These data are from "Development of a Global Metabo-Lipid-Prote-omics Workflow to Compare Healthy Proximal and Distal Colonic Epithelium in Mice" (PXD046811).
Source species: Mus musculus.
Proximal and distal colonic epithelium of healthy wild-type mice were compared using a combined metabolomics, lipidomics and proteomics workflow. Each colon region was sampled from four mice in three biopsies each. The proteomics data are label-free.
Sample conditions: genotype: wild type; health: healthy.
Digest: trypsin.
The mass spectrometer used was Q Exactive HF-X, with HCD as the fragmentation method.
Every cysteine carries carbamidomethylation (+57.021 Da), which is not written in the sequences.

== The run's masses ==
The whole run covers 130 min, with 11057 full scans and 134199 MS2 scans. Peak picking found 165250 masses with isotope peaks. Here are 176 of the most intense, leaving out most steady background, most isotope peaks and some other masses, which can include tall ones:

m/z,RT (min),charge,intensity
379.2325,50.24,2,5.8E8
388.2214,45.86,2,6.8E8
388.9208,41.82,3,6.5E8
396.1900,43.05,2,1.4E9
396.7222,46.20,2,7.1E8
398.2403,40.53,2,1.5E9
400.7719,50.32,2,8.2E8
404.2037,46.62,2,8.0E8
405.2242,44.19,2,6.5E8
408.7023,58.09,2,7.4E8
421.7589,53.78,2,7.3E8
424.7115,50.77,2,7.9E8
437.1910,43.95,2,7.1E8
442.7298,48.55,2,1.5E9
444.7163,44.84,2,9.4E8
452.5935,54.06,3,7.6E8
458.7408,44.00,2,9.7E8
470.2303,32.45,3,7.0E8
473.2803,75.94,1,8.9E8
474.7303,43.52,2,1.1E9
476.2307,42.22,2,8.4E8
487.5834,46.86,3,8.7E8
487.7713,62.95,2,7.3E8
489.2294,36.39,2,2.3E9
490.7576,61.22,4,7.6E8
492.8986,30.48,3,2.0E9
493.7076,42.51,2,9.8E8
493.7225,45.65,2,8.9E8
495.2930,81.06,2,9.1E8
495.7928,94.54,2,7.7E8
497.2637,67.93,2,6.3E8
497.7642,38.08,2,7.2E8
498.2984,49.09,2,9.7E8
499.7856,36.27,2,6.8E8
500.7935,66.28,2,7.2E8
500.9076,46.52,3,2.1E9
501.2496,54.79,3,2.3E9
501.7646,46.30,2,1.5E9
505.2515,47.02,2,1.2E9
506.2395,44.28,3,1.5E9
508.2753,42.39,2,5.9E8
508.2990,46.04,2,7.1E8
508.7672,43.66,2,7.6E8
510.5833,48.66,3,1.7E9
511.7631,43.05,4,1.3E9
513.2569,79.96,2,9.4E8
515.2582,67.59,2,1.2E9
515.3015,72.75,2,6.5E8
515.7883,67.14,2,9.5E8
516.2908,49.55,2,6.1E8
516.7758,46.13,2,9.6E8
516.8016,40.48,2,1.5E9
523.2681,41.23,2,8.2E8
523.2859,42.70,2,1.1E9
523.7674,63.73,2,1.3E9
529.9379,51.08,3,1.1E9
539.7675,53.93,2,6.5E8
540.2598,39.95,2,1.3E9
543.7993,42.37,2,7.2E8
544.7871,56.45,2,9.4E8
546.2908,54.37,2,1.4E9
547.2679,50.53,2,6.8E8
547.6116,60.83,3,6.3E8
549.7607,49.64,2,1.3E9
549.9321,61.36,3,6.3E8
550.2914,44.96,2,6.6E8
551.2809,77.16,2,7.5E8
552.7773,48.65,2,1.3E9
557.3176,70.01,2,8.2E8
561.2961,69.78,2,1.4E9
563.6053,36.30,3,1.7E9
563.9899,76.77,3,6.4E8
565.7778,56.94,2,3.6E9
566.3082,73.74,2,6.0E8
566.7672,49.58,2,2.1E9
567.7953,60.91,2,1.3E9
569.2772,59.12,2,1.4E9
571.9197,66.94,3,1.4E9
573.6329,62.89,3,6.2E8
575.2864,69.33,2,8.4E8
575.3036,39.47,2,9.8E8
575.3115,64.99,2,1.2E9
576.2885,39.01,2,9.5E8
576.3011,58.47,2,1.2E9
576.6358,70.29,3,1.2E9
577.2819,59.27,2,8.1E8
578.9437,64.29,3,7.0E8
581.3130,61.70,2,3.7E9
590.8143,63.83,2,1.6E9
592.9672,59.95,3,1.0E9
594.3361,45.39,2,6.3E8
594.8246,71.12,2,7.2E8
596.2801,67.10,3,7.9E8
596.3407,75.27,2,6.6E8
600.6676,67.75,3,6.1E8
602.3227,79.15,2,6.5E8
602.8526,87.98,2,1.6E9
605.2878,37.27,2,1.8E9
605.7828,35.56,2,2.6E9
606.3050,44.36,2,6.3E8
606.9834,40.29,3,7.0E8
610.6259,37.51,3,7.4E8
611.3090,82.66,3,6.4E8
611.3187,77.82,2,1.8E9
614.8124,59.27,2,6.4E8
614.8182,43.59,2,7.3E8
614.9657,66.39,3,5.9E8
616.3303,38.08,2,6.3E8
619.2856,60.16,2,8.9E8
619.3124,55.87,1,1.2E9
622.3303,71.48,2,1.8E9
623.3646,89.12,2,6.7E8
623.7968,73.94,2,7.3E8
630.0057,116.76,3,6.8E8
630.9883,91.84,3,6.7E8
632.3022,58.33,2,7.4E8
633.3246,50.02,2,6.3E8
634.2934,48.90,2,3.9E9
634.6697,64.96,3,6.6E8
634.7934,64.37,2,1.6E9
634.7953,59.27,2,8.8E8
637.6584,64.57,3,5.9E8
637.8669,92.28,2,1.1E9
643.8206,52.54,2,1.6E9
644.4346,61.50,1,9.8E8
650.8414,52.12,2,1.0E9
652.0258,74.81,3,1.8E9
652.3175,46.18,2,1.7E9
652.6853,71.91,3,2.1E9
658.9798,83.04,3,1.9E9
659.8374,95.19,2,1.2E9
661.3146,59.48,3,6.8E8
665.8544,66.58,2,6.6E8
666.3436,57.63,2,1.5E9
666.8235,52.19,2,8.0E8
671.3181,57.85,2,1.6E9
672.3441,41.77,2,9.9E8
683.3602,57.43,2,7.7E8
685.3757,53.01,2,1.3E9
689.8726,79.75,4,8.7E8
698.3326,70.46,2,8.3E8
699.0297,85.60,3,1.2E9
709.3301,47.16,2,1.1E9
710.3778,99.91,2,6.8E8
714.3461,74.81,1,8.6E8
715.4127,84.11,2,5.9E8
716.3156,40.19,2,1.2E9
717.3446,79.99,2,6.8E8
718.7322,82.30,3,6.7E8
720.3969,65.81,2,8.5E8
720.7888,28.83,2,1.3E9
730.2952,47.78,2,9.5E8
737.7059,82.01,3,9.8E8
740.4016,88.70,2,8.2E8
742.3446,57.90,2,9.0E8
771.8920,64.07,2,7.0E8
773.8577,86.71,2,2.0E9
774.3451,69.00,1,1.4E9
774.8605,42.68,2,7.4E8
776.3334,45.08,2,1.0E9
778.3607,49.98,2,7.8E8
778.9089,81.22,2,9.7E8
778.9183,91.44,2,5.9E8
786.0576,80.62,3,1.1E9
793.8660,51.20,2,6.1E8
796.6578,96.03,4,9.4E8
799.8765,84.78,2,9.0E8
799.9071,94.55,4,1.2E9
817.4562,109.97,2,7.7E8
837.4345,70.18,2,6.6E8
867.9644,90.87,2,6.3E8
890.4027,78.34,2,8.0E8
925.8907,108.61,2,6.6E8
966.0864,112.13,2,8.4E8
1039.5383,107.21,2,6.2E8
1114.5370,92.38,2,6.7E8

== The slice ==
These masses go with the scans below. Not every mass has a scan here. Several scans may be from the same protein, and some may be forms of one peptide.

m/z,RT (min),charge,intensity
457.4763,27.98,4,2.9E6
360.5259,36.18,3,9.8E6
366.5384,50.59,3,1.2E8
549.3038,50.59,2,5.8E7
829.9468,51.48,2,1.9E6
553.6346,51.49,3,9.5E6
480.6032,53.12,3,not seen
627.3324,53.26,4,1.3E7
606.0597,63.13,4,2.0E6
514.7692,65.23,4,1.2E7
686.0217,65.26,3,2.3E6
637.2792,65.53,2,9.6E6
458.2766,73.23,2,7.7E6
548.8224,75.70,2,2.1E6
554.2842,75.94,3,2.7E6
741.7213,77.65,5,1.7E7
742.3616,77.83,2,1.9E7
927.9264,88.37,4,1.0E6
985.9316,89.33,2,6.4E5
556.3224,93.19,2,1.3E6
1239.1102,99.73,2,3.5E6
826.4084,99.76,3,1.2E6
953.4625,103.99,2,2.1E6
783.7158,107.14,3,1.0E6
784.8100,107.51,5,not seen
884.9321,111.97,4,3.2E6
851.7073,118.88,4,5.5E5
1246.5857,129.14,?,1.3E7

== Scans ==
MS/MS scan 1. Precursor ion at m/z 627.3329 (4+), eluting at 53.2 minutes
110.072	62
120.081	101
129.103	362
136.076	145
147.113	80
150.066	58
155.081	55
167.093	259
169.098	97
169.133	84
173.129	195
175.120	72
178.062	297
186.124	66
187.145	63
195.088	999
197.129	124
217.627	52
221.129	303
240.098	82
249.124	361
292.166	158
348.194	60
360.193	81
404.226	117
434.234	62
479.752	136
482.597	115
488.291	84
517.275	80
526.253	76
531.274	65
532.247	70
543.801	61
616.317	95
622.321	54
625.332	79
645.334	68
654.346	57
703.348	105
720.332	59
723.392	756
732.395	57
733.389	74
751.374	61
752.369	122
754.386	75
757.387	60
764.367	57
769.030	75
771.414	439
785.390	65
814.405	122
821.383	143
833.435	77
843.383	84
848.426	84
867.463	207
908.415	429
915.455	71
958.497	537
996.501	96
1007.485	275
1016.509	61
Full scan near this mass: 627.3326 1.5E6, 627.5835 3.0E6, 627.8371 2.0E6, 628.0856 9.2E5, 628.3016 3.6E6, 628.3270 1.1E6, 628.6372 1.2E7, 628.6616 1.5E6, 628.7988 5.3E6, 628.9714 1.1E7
Putative peptide: GHPALEDKNVPVYKPQTLDTQR
Assignment confidence: fairly high
Source protein: Choline dehydrogenase, mitochondrial (Chdh, Q8BJ64)
Fragment assignments:
175.120,y1
404.226,y3
733.389,y6
958.497,y8
479.752,y8 2+
543.801,y9 2+
625.332,y10 2+
723.392,y12 2+
482.597,y12 3+
771.414,y20 3+
195.088,b2
720.332,b7
848.426,b8
531.274,b10 2+
167.093,a2
169.098,int(PA)
169.133,int(VP-CO)
197.129,int(VP)
292.166,int(YK)
360.193,int(PVY)
488.291,int(PVYK)
517.275,int(YKPQ)
526.253,int(PALED)
654.346,int(PALEDK)
110.072,immonium H
136.076,immonium Y
Likely interfering peptide: TFVSGACDASIK, 2+, precursor 628.31. Ions: y1 147.113, b2 249.124, b3 348.194, y7 764.367, y8 821.383, y9 908.415, y10 1007.485

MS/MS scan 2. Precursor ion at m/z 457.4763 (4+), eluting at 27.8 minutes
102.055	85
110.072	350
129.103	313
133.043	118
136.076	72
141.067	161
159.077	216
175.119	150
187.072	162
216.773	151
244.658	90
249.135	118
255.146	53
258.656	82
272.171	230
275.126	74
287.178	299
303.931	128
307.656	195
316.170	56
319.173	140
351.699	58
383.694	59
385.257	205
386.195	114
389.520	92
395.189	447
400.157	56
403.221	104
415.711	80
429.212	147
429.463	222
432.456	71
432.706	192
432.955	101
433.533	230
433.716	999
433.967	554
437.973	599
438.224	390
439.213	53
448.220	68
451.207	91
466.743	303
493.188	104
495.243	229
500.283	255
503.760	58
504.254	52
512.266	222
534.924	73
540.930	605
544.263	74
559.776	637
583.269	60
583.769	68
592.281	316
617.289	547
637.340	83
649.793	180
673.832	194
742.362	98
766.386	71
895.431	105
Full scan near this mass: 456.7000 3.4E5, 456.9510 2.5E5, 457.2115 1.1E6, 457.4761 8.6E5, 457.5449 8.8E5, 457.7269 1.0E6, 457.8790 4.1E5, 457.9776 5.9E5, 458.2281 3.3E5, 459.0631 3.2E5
Putative peptide: LHERTHTGEKPYACK
Assignment confidence: medium
Source protein: Zinc finger protein 788 (Zfp788, E9Q980), if the peptide is right
Fragment assignments:
766.386,y6
383.694,y6 2+
895.431,y7
448.220,y7 2+
637.340,b5
319.173,b5 2+
438.224,b7 2+
466.743,b8 2+
129.103,y1-H2O
439.213,y7-H2O 2+
102.055,immonium E
110.072,immonium H
133.043,immonium C(cam)
136.076,immonium Y

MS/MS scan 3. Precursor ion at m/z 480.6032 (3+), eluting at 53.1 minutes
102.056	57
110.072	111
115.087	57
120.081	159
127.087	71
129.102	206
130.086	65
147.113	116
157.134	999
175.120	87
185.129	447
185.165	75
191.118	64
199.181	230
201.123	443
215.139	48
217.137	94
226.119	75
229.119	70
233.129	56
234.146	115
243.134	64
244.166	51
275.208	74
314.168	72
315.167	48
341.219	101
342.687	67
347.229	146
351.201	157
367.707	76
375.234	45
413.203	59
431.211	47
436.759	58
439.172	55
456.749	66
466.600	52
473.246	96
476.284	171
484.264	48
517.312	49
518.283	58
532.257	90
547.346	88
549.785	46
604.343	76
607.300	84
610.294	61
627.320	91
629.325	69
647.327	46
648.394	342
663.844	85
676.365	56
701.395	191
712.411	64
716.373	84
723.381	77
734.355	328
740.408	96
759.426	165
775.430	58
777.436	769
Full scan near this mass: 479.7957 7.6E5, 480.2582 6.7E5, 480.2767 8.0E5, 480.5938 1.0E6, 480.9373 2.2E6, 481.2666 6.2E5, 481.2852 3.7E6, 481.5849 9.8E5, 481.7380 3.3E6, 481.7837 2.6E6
Putative peptide: TIKNPEEAKSPPK via the M+1 peak
Assignment confidence: low
Source protein: Lymphatic vessel endothelial hyaluronic acid receptor 1 (Lyve1, Q8BHC0), if the peptide is right
Fragment assignments:
147.113,y1
244.166,y2
341.219,y3
215.139,b2
129.102,y1-H2O
130.086,y1-NH3
102.056,immonium E

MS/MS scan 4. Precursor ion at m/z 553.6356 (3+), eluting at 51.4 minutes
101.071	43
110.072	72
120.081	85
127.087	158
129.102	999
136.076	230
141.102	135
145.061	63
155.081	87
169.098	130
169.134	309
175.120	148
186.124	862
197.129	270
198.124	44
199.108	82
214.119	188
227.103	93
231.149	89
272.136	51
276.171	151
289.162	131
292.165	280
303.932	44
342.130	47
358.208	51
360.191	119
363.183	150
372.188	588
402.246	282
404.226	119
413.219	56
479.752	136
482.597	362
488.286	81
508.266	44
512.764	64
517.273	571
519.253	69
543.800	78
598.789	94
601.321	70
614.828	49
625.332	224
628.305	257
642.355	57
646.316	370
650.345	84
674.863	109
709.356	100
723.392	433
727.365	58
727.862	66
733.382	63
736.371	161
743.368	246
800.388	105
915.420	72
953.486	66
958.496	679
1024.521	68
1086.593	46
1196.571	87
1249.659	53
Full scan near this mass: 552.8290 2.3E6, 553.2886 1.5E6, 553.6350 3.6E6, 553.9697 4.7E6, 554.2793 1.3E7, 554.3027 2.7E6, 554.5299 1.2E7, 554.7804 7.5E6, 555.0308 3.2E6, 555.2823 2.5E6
Relative to scan 1, this peptide measures about 847.42 Da lighter. The peaks in common include scan 1's y3, y6, y8, y8 2+, y9 2+, y10 2+, y12 2+ and y12 3+.
Putative peptide: NVPVYKPQTLDTQR
Assignment confidence: high
Source protein: Choline dehydrogenase, mitochondrial (Chdh, Q8BJ64)
Fragment assignments:
175.120,y1
404.226,y3
519.253,y4
733.382,y6
958.496,y8
479.752,y8 2+
1086.593,y9
543.800,y9 2+
1249.659,y10
625.332,y10 2+
674.863,y11 2+
723.392,y12 2+
482.597,y12 3+
214.119,b2
186.124,a2
360.191,int(PVY)
488.286,int(PVYK)
101.071,immonium Q
136.076,immonium Y

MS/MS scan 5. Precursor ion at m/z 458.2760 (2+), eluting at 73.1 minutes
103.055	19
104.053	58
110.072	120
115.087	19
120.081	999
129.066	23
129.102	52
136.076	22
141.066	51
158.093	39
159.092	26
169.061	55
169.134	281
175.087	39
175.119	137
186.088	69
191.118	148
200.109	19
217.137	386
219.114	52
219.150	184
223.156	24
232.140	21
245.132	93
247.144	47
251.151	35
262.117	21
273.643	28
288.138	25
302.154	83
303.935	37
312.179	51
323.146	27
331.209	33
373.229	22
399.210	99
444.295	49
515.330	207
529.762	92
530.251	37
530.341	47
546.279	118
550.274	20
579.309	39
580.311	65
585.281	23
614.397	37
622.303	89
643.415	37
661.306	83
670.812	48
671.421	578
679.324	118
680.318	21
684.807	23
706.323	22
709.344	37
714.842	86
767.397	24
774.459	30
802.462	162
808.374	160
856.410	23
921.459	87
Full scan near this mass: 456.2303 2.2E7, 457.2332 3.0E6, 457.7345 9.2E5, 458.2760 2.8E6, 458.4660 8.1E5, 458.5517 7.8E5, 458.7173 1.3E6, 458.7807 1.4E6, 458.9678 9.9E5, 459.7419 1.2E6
Putative peptide: IMGVALVGR
Assignment confidence: high
Source protein: Lymphatic vessel endothelial hyaluronic acid receptor 1 (Lyve1, Q8BHC0)
Fragment assignments:
175.119,y1
232.140,y2
331.209,y3
444.295,y4
515.330,y5
614.397,y6
671.421,y7
802.462,y8
245.132,b2
302.154,b3
158.093,y1-NH3
217.137,a2
288.138,int(MGV)
104.053,immonium M

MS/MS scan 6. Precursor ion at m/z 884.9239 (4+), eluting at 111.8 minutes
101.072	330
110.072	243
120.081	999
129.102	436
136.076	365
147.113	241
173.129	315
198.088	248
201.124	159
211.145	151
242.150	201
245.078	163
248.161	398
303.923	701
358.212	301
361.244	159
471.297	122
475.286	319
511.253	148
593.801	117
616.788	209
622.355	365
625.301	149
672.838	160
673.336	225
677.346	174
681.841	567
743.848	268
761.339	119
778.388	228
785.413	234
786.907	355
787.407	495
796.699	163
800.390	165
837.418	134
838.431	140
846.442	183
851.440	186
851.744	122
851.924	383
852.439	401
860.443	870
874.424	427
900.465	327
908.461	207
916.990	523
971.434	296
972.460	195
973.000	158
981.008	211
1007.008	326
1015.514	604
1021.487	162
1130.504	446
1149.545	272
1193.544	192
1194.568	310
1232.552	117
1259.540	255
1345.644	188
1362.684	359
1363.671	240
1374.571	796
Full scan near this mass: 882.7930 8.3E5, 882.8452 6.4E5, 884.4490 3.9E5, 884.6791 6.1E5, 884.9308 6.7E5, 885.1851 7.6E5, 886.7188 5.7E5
Putative peptide: QCQHAIVFQHIPLFLQSIDEDDDYFNLTK via the M+2 peak
Assignment confidence: medium
Other possibilities: QCQHAIVFQHIPLFLQ[Deamidated]SIDEDDDYFNLTK via the M+1 peak (very low)
Deamidation and a 13C precursor both add about 1 Da.
Source protein: Serine/threonine-protein phosphatase CPPED1 (Cpped1, Q8BFS6)
Fragment assignments (first sequence):
147.113,y1
248.161,y2
361.244,y3
475.286,y4
622.355,y5
785.413,y6
1130.504,y9
1259.540,y10
1374.571,y11
837.418,b7
625.301,b10 2+
1362.684,b11
681.841,b11 2+
786.907,b13 2+
860.443,b14 2+
916.990,b15 2+
981.008,b16 2+
129.102,y1-H2O
1232.552,b10-NH3
616.788,b10-NH3 2+
1345.644,b11-NH3
672.838,b11-H2O 2+
673.336,b11-NH3 2+
778.388,b13-NH3 2+
851.440,b14-H2O 2+
851.924,b14-NH3 2+
908.461,b15-NH3 2+
1015.514,b17-H2O 2+
101.072,a1
173.129,int(SI-CO)
201.124,int(SI)
211.145,int(IP)
242.150,int(LQ)
245.078,int(DE)
358.212,int(PLF)
471.297,int(IPLF)
110.072,immonium H
120.081,immonium F
136.076,immonium Y
787.407,b13 2+ iso1

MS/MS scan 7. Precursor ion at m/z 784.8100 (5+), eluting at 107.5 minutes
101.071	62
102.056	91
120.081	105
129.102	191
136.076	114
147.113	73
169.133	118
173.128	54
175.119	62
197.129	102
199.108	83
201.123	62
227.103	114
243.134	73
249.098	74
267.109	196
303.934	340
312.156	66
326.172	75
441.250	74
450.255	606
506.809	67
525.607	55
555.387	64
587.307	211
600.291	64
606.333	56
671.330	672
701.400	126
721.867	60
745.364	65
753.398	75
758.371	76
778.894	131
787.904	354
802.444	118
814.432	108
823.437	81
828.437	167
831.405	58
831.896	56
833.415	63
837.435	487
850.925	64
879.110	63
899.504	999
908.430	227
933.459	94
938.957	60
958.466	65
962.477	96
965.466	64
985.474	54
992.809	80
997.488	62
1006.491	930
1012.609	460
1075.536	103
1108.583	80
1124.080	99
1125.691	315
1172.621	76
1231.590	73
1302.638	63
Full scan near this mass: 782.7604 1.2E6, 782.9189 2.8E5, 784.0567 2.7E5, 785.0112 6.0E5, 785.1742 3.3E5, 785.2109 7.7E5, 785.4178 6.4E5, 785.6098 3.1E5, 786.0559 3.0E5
Putative peptide: EHPHVSFVKLEAEAVPEVSEKYEISSVPTFLFFK
Assignment confidence: fairly high
Source protein: Glutaredoxin-3 (Glrx3, Q9CQM9)
Fragment assignments:
147.113,y1
441.250,y3
701.400,y5
802.444,y6
899.504,y7
450.255,y7 2+
1172.621,y10
1124.080,y19 2+
267.109,b2
600.291,b5
933.459,b8
787.904,b14 2+
525.607,b14 3+
837.435,b15 2+
879.110,b23 3+
129.102,y1-H2O
249.098,b2-H2O
778.894,b14-H2O 2+
828.437,b15-H2O 2+
102.056,a1
169.133,int(VP-CO)
173.128,int(IS-CO)
197.129,int(VP)
199.108,int(PT)
201.123,int(IS)
227.103,int(PE)
243.134,int(LE)
326.172,int(VPE)
606.333,int(PTFLF)
753.398,int(PTFLFF)
120.081,immonium F
136.076,immonium Y
Likely interfering peptide: KTVLLTGLEGIPVDEETGEDLLNIHFQR, 4+, precursor 784.92. Ions: y1 175.119, b5 555.387, y4 587.307, y6 814.432, b10 1012.609, b11 1125.691

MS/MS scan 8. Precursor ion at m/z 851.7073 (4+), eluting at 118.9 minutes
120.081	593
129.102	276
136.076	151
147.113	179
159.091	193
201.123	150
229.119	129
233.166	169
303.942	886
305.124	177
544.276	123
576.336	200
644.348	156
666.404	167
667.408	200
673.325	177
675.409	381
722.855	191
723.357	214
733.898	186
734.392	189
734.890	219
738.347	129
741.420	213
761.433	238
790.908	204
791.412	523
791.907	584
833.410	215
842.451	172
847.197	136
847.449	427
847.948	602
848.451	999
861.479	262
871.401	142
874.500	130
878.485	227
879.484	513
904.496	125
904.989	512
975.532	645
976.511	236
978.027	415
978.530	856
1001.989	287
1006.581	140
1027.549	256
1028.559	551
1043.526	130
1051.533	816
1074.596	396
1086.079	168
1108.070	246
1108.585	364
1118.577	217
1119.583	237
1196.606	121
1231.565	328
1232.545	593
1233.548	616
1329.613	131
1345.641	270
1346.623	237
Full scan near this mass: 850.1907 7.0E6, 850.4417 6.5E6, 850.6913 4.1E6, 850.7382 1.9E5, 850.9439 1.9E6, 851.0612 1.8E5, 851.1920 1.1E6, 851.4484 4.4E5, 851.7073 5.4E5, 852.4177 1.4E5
Putative peptide: RYTLNILEDIGGGQKVNDDIIVNWVNTTLK via the M+2 peak
Assignment confidence: fairly high
Source protein: Plastin-2 (Lcp1, Q61233)
Fragment assignments:
147.113,y1
576.336,y5
675.409,y6
861.479,y7
975.532,y8
1074.596,y9
1086.079,y20 2+
761.433,b6
1118.577,b9
879.484,b16 2+
1051.533,b19 2+
1108.070,b20 2+
129.102,y1-H2O
136.076,immonium Y
159.091,immonium W
1119.583,b9 iso1

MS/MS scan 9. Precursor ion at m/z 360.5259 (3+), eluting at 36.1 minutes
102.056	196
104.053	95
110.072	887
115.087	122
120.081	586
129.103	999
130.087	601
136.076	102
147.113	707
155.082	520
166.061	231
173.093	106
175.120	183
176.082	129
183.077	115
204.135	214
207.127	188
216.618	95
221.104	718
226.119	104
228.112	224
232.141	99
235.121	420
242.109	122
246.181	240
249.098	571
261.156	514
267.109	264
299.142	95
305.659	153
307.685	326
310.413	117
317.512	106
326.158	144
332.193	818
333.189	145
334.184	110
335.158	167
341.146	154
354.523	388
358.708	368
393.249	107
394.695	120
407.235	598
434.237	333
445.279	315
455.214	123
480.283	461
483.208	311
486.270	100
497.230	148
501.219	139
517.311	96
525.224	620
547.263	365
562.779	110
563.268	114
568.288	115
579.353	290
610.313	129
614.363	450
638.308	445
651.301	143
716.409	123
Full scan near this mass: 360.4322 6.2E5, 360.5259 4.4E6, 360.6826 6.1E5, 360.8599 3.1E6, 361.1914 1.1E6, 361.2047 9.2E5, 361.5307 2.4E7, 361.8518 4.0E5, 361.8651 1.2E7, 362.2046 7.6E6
Putative peptide: EHPHVSFVK
Assignment confidence: high
Source protein: Glutaredoxin-3 (Glrx3, Q9CQM9)
Fragment assignments:
147.113,y1
246.181,y2
393.249,y3
480.283,y4
579.353,y5
716.409,y6
358.708,y6 2+
407.235,y7 2+
317.512,y8 3+
267.109,b2
501.219,b4
129.103,y1-H2O
130.087,y1-NH3
249.098,b2-H2O
483.208,b4-H2O
242.109,b4-H2O 2+
335.158,b6-H2O 2+
102.056,a1
354.523,precursor-H2O 3+
568.288,int(PHVSF)
110.072,immonium H
120.081,immonium F

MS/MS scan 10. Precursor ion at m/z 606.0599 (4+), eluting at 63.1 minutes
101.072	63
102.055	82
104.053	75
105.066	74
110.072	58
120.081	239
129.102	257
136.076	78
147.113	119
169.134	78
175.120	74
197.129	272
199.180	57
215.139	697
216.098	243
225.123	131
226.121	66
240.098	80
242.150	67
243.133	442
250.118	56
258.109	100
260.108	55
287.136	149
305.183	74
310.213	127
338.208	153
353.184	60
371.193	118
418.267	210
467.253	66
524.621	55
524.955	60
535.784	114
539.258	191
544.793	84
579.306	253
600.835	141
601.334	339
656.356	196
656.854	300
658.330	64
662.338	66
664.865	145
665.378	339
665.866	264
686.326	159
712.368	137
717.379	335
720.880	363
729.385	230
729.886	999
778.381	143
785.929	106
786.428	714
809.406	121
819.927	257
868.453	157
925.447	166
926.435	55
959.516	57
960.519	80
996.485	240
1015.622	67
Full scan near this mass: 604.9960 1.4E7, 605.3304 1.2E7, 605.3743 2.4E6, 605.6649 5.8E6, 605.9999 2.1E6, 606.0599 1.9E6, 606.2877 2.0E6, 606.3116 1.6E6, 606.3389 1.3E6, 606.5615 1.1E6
Putative peptide: HVSSGAFPPSTNEHLKEDLSLR
Assignment confidence: low
Source protein: Glutaredoxin-3 (Glrx3, Q9CQM9), if the peptide is right
Fragment assignments:
175.120,y1
819.927,y14 2+
868.453,y15 2+
579.306,y15 3+
539.258,b6
686.326,b7
658.330,a7
102.055,immonium E
110.072,immonium H
120.081,immonium F
Likely interfering peptide: ELIEQLQNKPSDLGTK, 3+, precursor 605.00. Ions: y1 147.113, b2 243.133, y3 305.183, y4 418.267, y7 717.379, y9 959.516

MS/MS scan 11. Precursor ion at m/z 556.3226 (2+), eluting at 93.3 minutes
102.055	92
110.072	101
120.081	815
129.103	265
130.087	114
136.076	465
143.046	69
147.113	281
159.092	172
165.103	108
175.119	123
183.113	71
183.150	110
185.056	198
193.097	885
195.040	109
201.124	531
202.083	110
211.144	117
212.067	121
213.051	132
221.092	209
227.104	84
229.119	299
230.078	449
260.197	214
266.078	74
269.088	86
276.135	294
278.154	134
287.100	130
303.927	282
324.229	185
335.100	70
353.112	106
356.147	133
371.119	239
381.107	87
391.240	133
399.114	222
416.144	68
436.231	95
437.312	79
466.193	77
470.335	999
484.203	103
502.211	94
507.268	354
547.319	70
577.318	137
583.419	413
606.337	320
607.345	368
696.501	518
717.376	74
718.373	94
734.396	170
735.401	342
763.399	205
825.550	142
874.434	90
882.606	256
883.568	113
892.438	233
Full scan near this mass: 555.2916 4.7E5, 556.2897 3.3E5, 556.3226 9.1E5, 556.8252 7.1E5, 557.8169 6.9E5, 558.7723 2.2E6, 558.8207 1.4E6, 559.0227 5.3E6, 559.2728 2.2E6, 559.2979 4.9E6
Putative peptide: DNGELLPILK
Assignment confidence: high
Source protein: Glutaredoxin-3 (Glrx3, Q9CQM9)
Fragment assignments:
147.113,y1
260.197,y2
470.335,y4
583.419,y5
696.501,y6
825.550,y7
230.078,b2
287.100,b3
416.144,b4
129.103,y1-H2O
130.087,y1-NH3
212.067,b2-H2O
213.051,b2-NH3
269.088,b3-H2O
399.114,b4-NH3
202.083,a2
547.319,precursor-H2O 2+
324.229,int(LLP)
437.312,int(LLPI)
102.055,immonium E
Likely interfering peptide: DLFQVAFNR, 2+, precursor 555.29. Ions: y1 175.119, b2 229.119, y3 436.231, y4 507.268, y5 606.337, y6 734.396

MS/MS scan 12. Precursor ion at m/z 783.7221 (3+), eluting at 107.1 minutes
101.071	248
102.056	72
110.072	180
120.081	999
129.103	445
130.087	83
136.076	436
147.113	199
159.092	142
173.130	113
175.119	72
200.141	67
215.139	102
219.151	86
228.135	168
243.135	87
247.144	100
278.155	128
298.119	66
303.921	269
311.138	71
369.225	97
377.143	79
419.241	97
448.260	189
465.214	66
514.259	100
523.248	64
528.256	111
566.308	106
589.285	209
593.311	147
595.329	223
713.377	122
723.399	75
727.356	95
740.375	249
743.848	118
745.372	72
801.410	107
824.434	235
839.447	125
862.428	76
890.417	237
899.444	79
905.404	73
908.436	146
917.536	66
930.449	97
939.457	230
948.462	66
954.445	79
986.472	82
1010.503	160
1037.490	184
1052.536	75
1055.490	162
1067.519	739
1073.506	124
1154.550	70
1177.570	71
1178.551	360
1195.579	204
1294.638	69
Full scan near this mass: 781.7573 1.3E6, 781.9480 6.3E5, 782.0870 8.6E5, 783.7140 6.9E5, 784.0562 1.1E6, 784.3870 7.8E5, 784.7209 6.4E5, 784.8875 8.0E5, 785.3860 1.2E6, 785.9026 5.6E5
Putative peptide: EWKGPFYFVQGADTQFGLMK
Assignment confidence: high
Source protein: Serine/threonine-protein phosphatase CPPED1 (Cpped1, Q8BFS6)
Fragment assignments:
147.113,y1
278.155,y2
448.260,y4
595.329,y5
723.399,y6
824.434,y7
939.457,y8
1010.503,y9
1067.519,y10
1195.579,y11
1294.638,y12
745.372,b6
908.436,b7
1055.490,b8
528.256,b8 2+
1154.550,b9
129.103,y1-H2O
130.087,y1-NH3
1177.570,y11-H2O
1178.551,y11-NH3
589.285,y11-H2O 2+
298.119,b2-H2O
727.356,b6-H2O
890.417,b7-H2O
1037.490,b8-H2O
102.056,a1
200.141,int(VQ-CO)
219.151,int(FV-CO)
228.135,int(VQ)
247.144,int(FV)
311.138,int(FY)
465.214,int(GPFY)
101.071,immonium Q
120.081,immonium F
136.076,immonium Y
159.092,immonium W
Likely interfering peptide: NDFFLEGPFMPPR, 2+, precursor 783.88. Ions: y1 175.119, y3 369.225, b3 377.143, y7 801.410, y8 930.449

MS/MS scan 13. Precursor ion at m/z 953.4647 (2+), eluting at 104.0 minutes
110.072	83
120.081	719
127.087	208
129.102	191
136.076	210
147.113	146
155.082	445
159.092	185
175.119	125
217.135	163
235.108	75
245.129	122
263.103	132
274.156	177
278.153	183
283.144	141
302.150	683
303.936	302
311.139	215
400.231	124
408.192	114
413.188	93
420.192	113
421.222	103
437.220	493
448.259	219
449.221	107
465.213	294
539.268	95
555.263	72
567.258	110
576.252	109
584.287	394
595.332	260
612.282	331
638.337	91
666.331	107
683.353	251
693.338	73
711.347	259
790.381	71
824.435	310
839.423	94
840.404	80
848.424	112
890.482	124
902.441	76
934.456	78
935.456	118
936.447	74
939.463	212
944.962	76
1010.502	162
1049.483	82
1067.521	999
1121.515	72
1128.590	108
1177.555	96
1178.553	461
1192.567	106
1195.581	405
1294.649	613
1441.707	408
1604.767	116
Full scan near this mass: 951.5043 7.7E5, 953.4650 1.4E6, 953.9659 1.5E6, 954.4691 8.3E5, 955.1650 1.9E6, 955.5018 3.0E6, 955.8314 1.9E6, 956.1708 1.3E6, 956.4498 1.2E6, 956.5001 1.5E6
Relative to scan 12, this peptide measures about 443.23 Da lighter. Recurring here: scan 12's y4, y5, y7, y8, y9, y10, y11 and y12. Moved by the same mass: that scan's b6 to 302.150 (b3 here), b7 to 465.213 (b4 here).
Putative peptide: GPFYFVQGADTQFGLMK
Assignment confidence: high
Source protein: Serine/threonine-protein phosphatase CPPED1 (Cpped1, Q8BFS6)
Fragment assignments:
147.113,y1
278.153,y2
448.259,y4
595.332,y5
824.435,y7
939.463,y8
1010.502,y9
1067.521,y10
1195.581,y11
1294.649,y12
1441.707,y13
1604.767,y14
155.082,b2
302.150,b3
465.213,b4
612.282,b5
711.347,b6
129.102,y1-H2O
1178.553,y11-NH3
693.338,b6-H2O
127.087,a2
274.156,a3
437.220,a4
584.287,a5
683.353,a6
217.135,int(PF-CO)
245.129,int(PF)
283.144,int(FY-CO)
311.139,int(FY)
408.192,int(PFY)
449.221,int(FGLM)
555.263,int(PFYF)
120.081,immonium F
136.076,immonium Y

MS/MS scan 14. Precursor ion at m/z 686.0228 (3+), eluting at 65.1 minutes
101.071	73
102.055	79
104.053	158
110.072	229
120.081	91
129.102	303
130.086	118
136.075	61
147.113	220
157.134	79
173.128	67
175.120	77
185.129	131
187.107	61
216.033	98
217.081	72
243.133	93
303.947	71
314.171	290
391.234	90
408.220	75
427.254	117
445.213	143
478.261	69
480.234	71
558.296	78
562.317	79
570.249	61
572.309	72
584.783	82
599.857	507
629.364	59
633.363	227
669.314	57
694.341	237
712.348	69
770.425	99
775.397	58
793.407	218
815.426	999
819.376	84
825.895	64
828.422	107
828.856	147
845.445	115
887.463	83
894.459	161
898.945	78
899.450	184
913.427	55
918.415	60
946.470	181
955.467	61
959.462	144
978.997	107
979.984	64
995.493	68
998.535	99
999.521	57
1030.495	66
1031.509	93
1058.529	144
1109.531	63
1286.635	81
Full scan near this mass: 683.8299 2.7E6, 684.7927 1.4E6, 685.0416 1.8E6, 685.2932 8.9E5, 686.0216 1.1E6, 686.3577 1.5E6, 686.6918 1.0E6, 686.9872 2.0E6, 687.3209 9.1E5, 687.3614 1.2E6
Putative peptide: VSEARPSTMVVEHPEFLK
Assignment confidence: high
Source protein: Gelsolin (Gsn, P13020)
Fragment assignments:
147.113,y1
633.363,y5
770.425,y6
899.450,y7
998.535,y8
978.997,y17 2+
187.107,b2
828.422,b8
959.462,b9
480.234,b9 2+
1058.529,b10
1286.635,b12
712.348,b13 2+
898.945,b16 2+
955.467,b17 2+
129.102,y1-H2O
130.086,y1-NH3
946.470,b17-H2O 2+
102.055,immonium E
104.053,immonium M
110.072,immonium H
120.081,immonium F
Likely interfering peptide: IAELMPGASGAEVK, 2+, precursor 686.86. Ions: b2 185.129, b3 314.171, b4 427.254, b5 558.296, y9 815.426

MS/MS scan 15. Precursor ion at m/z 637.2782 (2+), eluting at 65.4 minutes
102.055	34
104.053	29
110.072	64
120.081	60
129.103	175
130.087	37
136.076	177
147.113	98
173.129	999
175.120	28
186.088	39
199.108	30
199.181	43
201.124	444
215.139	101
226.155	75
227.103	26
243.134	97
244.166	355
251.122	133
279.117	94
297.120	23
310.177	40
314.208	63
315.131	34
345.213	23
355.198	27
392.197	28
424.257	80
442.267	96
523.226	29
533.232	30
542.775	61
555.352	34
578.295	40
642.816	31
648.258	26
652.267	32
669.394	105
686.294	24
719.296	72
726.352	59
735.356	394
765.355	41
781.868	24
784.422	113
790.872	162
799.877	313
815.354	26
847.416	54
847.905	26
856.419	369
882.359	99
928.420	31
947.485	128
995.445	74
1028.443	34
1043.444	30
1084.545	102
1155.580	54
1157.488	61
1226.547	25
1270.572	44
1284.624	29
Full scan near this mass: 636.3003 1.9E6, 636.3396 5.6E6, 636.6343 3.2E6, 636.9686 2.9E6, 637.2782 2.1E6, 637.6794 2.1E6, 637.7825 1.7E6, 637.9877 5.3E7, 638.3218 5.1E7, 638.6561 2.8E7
Putative peptide: MFLYADNEDR
Assignment confidence: fairly high
Source protein: Vacuolar protein sorting-associated protein VTA1 homolog (Vta1, Q9CR26)
Fragment assignments:
175.120,y1
533.232,y4
648.258,y5
719.296,y6
882.359,y7
995.445,y8
279.117,b2
392.197,b3
251.122,a2
102.055,immonium E
104.053,immonium M
120.081,immonium F
136.076,immonium Y

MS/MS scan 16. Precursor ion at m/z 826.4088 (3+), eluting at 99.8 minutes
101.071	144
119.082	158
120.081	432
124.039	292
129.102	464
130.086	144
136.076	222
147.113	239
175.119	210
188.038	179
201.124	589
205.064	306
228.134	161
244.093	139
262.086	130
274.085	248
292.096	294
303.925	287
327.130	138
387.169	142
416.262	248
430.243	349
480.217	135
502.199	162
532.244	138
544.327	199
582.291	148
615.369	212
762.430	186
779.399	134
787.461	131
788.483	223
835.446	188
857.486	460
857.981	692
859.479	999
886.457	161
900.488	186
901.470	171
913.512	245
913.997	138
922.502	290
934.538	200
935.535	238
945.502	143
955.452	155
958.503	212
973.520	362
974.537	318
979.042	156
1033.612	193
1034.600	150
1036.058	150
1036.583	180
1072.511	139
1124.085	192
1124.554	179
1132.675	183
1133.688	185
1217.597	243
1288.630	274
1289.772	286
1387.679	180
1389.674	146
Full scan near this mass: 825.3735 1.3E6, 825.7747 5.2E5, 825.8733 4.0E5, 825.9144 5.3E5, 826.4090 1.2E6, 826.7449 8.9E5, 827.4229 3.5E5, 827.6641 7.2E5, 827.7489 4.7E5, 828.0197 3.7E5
Putative peptide: VSNGAGSMSVSLVADENPFAQGALR
Assignment confidence: fairly high
Source protein: Gelsolin (Gsn, P13020)
Fragment assignments:
175.119,y1
416.262,y4
544.327,y5
615.369,y6
762.430,y7
859.479,y8
430.243,y8 2+
973.520,y9
1217.597,y11
1288.630,y12
1387.679,y13
835.446,y16-NH3 2+
1072.511,b12-H2O
101.071,immonium Q
120.081,immonium F

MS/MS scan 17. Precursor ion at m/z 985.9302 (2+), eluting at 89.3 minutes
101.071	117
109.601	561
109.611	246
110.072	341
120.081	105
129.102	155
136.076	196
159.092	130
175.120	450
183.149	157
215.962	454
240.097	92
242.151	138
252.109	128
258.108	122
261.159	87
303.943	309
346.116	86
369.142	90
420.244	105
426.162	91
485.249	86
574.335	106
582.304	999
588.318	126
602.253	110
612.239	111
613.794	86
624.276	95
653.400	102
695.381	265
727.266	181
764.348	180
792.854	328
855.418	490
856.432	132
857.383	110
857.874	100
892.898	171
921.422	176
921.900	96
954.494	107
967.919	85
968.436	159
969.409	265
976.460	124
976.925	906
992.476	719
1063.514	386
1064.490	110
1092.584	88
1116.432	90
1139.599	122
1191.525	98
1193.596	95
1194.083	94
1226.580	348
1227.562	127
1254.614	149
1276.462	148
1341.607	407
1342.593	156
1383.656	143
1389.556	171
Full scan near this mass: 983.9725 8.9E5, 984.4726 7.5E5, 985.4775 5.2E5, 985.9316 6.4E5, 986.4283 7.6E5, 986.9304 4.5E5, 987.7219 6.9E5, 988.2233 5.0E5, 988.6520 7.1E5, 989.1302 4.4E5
Putative peptide: EGAEGWDYAHCLPYFR
Assignment confidence: high
Source protein: Choline dehydrogenase, mitochondrial (Chdh, Q8BJ64)
Fragment assignments:
175.120,y1
485.249,y3
582.304,y4
695.381,y5
855.418,y6
992.476,y7
1063.514,y8
1226.580,y9
613.794,y9 2+
1341.607,y10
764.348,y11 2+
792.854,y12 2+
857.383,y13 2+
892.898,y14 2+
921.422,y15 2+
258.108,b3
1116.432,b10
1276.462,b11
1389.556,b12
240.097,b3-H2O
369.142,b4-H2O
426.162,b5-H2O
612.239,b6-H2O
727.266,b7-H2O
976.925,precursor-H2O 2+
110.072,immonium H
120.081,immonium F
136.076,immonium Y
159.092,immonium W

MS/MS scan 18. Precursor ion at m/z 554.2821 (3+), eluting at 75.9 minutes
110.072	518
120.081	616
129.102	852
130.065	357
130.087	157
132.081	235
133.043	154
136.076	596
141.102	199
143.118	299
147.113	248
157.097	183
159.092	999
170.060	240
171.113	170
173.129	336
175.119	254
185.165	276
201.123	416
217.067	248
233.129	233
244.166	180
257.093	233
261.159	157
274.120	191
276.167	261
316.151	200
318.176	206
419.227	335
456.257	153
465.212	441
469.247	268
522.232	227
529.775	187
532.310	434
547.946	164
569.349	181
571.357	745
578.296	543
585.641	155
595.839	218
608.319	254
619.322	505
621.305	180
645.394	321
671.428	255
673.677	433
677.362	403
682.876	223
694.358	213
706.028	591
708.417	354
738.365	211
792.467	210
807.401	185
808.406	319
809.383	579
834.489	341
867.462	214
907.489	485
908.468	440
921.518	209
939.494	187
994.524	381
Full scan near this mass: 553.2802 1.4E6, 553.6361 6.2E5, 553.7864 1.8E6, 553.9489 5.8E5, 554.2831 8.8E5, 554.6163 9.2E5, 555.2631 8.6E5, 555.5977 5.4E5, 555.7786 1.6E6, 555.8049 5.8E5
Putative peptide: WSTACAYLHPVLSR
Assignment confidence: medium
Source protein: Choline dehydrogenase, mitochondrial (Chdh, Q8BJ64), if the peptide is right
Fragment assignments:
175.119,y1
571.357,y5
708.417,y6
608.319,y10 2+
694.358,y12 2+
274.120,b2
110.072,immonium H
133.043,immonium C(cam)
136.076,immonium Y
159.092,immonium W

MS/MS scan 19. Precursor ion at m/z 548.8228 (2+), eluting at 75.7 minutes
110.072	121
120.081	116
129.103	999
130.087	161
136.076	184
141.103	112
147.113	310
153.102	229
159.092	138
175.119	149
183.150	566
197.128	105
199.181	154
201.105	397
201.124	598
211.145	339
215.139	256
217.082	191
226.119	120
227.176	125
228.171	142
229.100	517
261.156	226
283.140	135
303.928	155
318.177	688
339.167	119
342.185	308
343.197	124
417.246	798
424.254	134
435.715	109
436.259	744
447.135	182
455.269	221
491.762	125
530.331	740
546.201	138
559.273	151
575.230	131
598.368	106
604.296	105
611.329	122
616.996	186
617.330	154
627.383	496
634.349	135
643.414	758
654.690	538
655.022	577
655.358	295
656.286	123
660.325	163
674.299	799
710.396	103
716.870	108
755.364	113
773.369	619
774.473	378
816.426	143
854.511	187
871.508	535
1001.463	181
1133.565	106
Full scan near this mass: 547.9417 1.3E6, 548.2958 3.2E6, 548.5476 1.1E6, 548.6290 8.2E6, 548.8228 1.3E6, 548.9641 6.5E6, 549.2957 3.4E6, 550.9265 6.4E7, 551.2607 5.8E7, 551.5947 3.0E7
Putative peptide: ELGGIPIVGNK
Assignment confidence: high
Source protein: Armadillo repeat-containing protein 10 (Armc10, Q9D0L7)
Fragment assignments:
147.113,y1
261.156,y2
318.177,y3
417.246,y4
530.331,y5
627.383,y6
854.511,y9
129.103,y1-H2O
130.087,y1-NH3
339.167,b4-H2O
215.139,a2

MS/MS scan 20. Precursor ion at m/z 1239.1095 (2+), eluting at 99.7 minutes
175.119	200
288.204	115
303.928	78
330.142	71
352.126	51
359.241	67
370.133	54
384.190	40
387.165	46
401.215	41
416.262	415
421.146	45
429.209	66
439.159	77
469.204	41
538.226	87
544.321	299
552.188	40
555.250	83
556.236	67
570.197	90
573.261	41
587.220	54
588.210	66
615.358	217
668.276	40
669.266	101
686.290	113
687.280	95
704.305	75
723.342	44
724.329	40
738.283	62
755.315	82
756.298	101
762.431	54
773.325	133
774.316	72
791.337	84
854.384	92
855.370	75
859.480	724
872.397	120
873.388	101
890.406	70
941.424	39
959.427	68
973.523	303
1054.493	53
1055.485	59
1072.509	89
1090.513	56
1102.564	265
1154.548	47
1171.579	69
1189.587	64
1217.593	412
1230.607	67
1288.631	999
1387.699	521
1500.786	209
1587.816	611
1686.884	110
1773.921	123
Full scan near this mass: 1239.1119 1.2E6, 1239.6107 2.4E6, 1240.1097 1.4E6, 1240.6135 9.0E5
The same neutral mass as scan 16, at another charge and at about the same time. The peaks in common include that scan's y5, y6, y7, y8, y9, y11, y12 and y13.
Putative peptide: VSNGAGSMSVSLVADENPFAQGALR
Assignment confidence: high
Source protein: Gelsolin (Gsn, P13020)
Fragment assignments:
175.119,y1
288.204,y2
359.241,y3
416.262,y4
544.321,y5
615.358,y6
762.431,y7
859.480,y8
973.523,y9
1102.564,y10
1217.593,y11
1288.631,y12
1387.699,y13
1500.786,y14
1587.816,y15
1686.884,y16
1773.921,y17
429.209,b5
573.261,b7
704.305,b8
791.337,b9
890.406,b10
1090.513,b12
1189.587,b13
469.204,b6-NH3
555.250,b7-H2O
556.236,b7-NH3
686.290,b8-H2O
687.280,b8-NH3
773.325,b9-H2O
774.316,b9-NH3
872.397,b10-H2O
959.427,b11-H2O
1072.509,b12-H2O
1171.579,b13-H2O
401.215,a5
1230.607,precursor-NH3 2+
330.142,int(SNGA)

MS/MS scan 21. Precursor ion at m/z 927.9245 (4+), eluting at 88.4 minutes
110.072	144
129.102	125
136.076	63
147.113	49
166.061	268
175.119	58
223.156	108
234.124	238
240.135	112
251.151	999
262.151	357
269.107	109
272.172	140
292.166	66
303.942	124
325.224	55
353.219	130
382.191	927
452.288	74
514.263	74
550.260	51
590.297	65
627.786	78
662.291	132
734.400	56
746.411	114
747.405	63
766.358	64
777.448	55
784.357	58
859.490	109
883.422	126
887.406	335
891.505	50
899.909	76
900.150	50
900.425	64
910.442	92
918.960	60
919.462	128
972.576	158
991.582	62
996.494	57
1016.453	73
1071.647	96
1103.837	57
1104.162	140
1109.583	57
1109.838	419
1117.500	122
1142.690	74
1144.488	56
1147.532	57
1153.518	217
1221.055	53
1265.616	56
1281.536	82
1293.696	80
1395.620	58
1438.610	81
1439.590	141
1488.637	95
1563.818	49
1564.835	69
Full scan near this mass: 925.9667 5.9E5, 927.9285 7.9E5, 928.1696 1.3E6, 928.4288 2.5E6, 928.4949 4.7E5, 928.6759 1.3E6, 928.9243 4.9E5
Putative peptide: IHMPAALVSNLCDDKYNWYYHTEPQPGMDSR
Assignment confidence: fairly high
Source protein: Choline dehydrogenase, mitochondrial (Chdh, Q8BJ64)
Fragment assignments:
175.119,y1
262.151,y2
662.291,y6
887.406,y8
1016.453,y9
1117.500,y10
627.786,y11 2+
1281.536,y20 2+
1438.610,y23 2+
1109.838,y28 3+
1153.518,y29 3+
251.151,b2
382.191,b3
734.400,b7
223.156,a2
240.135,int(PAA)
269.107,int(HM)
292.166,int(KY)
353.219,int(PAAL)
452.288,int(PAALV)
110.072,immonium H
136.076,immonium Y

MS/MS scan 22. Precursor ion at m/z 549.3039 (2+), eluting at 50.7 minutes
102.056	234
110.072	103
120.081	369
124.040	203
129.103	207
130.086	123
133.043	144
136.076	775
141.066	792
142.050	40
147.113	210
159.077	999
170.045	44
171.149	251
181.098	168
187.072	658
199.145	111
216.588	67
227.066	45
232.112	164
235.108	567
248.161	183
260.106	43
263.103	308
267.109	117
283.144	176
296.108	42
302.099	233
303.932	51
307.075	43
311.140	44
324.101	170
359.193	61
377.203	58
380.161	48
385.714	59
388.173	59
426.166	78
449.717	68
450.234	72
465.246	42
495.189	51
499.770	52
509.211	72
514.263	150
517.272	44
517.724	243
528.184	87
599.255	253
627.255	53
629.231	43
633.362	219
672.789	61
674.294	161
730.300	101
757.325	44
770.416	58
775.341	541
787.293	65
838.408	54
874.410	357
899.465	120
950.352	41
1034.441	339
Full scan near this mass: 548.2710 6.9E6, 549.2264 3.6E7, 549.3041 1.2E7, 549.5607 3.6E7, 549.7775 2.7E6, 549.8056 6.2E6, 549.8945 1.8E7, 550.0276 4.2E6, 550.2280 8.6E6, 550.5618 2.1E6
Against scan 14, the neutral mass is about 958.45 Da lighter. Shared peaks include that scan's y1, y5, y6 and y7. Moved by the same mass, divided by the ion's charge: that scan's y17 2+ to 499.770 (y8 2+ here).
Putative peptide: VVEHPEFLK
Assignment confidence: high
Source protein: Gelsolin (Gsn, P13020)
Fragment assignments:
147.113,y1
633.362,y5
770.416,y6
385.714,y6 2+
899.465,y7
450.234,y7 2+
499.770,y8 2+
199.145,b2
465.246,b4
838.408,b7
129.103,y1-H2O
130.086,y1-NH3
377.203,y6-NH3 2+
171.149,a2
102.056,immonium E
110.072,immonium H
120.081,immonium F
Likely interfering peptide: GEDFYCVTCHETK, 3+, precursor 549.23. Ions: b2 187.072, y2 248.161, b3 302.099, y4 514.263, y5 674.294, y6 775.341, y7 874.410, y8 1034.441

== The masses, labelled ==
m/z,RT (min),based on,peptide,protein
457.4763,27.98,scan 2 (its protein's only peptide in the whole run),LHERTHTGEKPYACK (uncertain),"Zfp788, if the peptide is right (rests on one peptide)"
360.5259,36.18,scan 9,EHPHVSFVK,Glrx3
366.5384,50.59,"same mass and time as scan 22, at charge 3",VVEHPEFLK,Gsn
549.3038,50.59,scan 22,VVEHPEFLK,Gsn
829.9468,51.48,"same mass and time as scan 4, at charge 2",NVPVYKPQTLDTQR,Chdh
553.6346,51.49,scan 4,NVPVYKPQTLDTQR,Chdh
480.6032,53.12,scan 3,TIKNPEEAKSPPK via the M+1 peak (only a guess),"Lyve1, if the peptide is right"
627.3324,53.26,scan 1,GHPALEDKNVPVYKPQTLDTQR,Chdh
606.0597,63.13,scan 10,HVSSGAFPPSTNEHLKEDLSLR (uncertain),"Glrx3, if the peptide is right"
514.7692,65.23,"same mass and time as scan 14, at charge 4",VSEARPSTMVVEHPEFLK,Gsn
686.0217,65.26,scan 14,VSEARPSTMVVEHPEFLK,Gsn
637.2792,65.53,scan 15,MFLYADNEDR,Vta1
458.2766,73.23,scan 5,IMGVALVGR,Lyve1
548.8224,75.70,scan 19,ELGGIPIVGNK,Armc10
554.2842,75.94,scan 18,WSTACAYLHPVLSR (uncertain),"Chdh, if the peptide is right"
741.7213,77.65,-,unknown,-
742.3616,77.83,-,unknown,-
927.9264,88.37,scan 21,IHMPAALVSNLCDDKYNWYYHTEPQPGMDSR,Chdh
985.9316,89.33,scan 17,EGAEGWDYAHCLPYFR,Chdh
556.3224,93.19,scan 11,DNGELLPILK,Glrx3
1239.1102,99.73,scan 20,VSNGAGSMSVSLVADENPFAQGALR,Gsn
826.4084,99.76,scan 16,VSNGAGSMSVSLVADENPFAQGALR,Gsn
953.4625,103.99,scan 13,GPFYFVQGADTQFGLMK,Cpped1
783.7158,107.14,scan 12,EWKGPFYFVQGADTQFGLMK,Cpped1
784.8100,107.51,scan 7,EHPHVSFVKLEAEAVPEVSEKYEISSVPTFLFFK,Glrx3
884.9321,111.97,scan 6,QCQHAIVFQHIPLFLQSIDEDDDYFNLTK via the M+2 peak (uncertain),Cpped1
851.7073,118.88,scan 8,RYTLNILEDIGGGQKVNDDIIVNWVNTTLK via the M+2 peak,Lcp1
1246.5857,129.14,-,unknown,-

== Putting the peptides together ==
- Scans 1, 4, 17 and 21: 4 peptides of Choline dehydrogenase, mitochondrial (Chdh, Q8BJ64). These scans cover residues 90-120, 155-170 and 575-596 of its 596 residues. Scan 18 may belong here too.
- Scans 6, 12 and 13: 3 peptides of Serine/threonine-protein phosphatase CPPED1 (Cpped1, Q8BFS6). These scans cover residues 28-47 and 196-224 of its 312 residues.
- Scans 7, 9 and 11: 3 peptides of Glutaredoxin-3 (Glrx3, Q9CQM9). These scans cover residues 61-94 and 325-334 of its 337 residues. Scan 10 may belong here too.
- Scans 14, 16, 20 and 22: 3 peptides of Gelsolin (Gsn, P13020). These scans cover residues 42-59 and 301-325 of its 780 residues.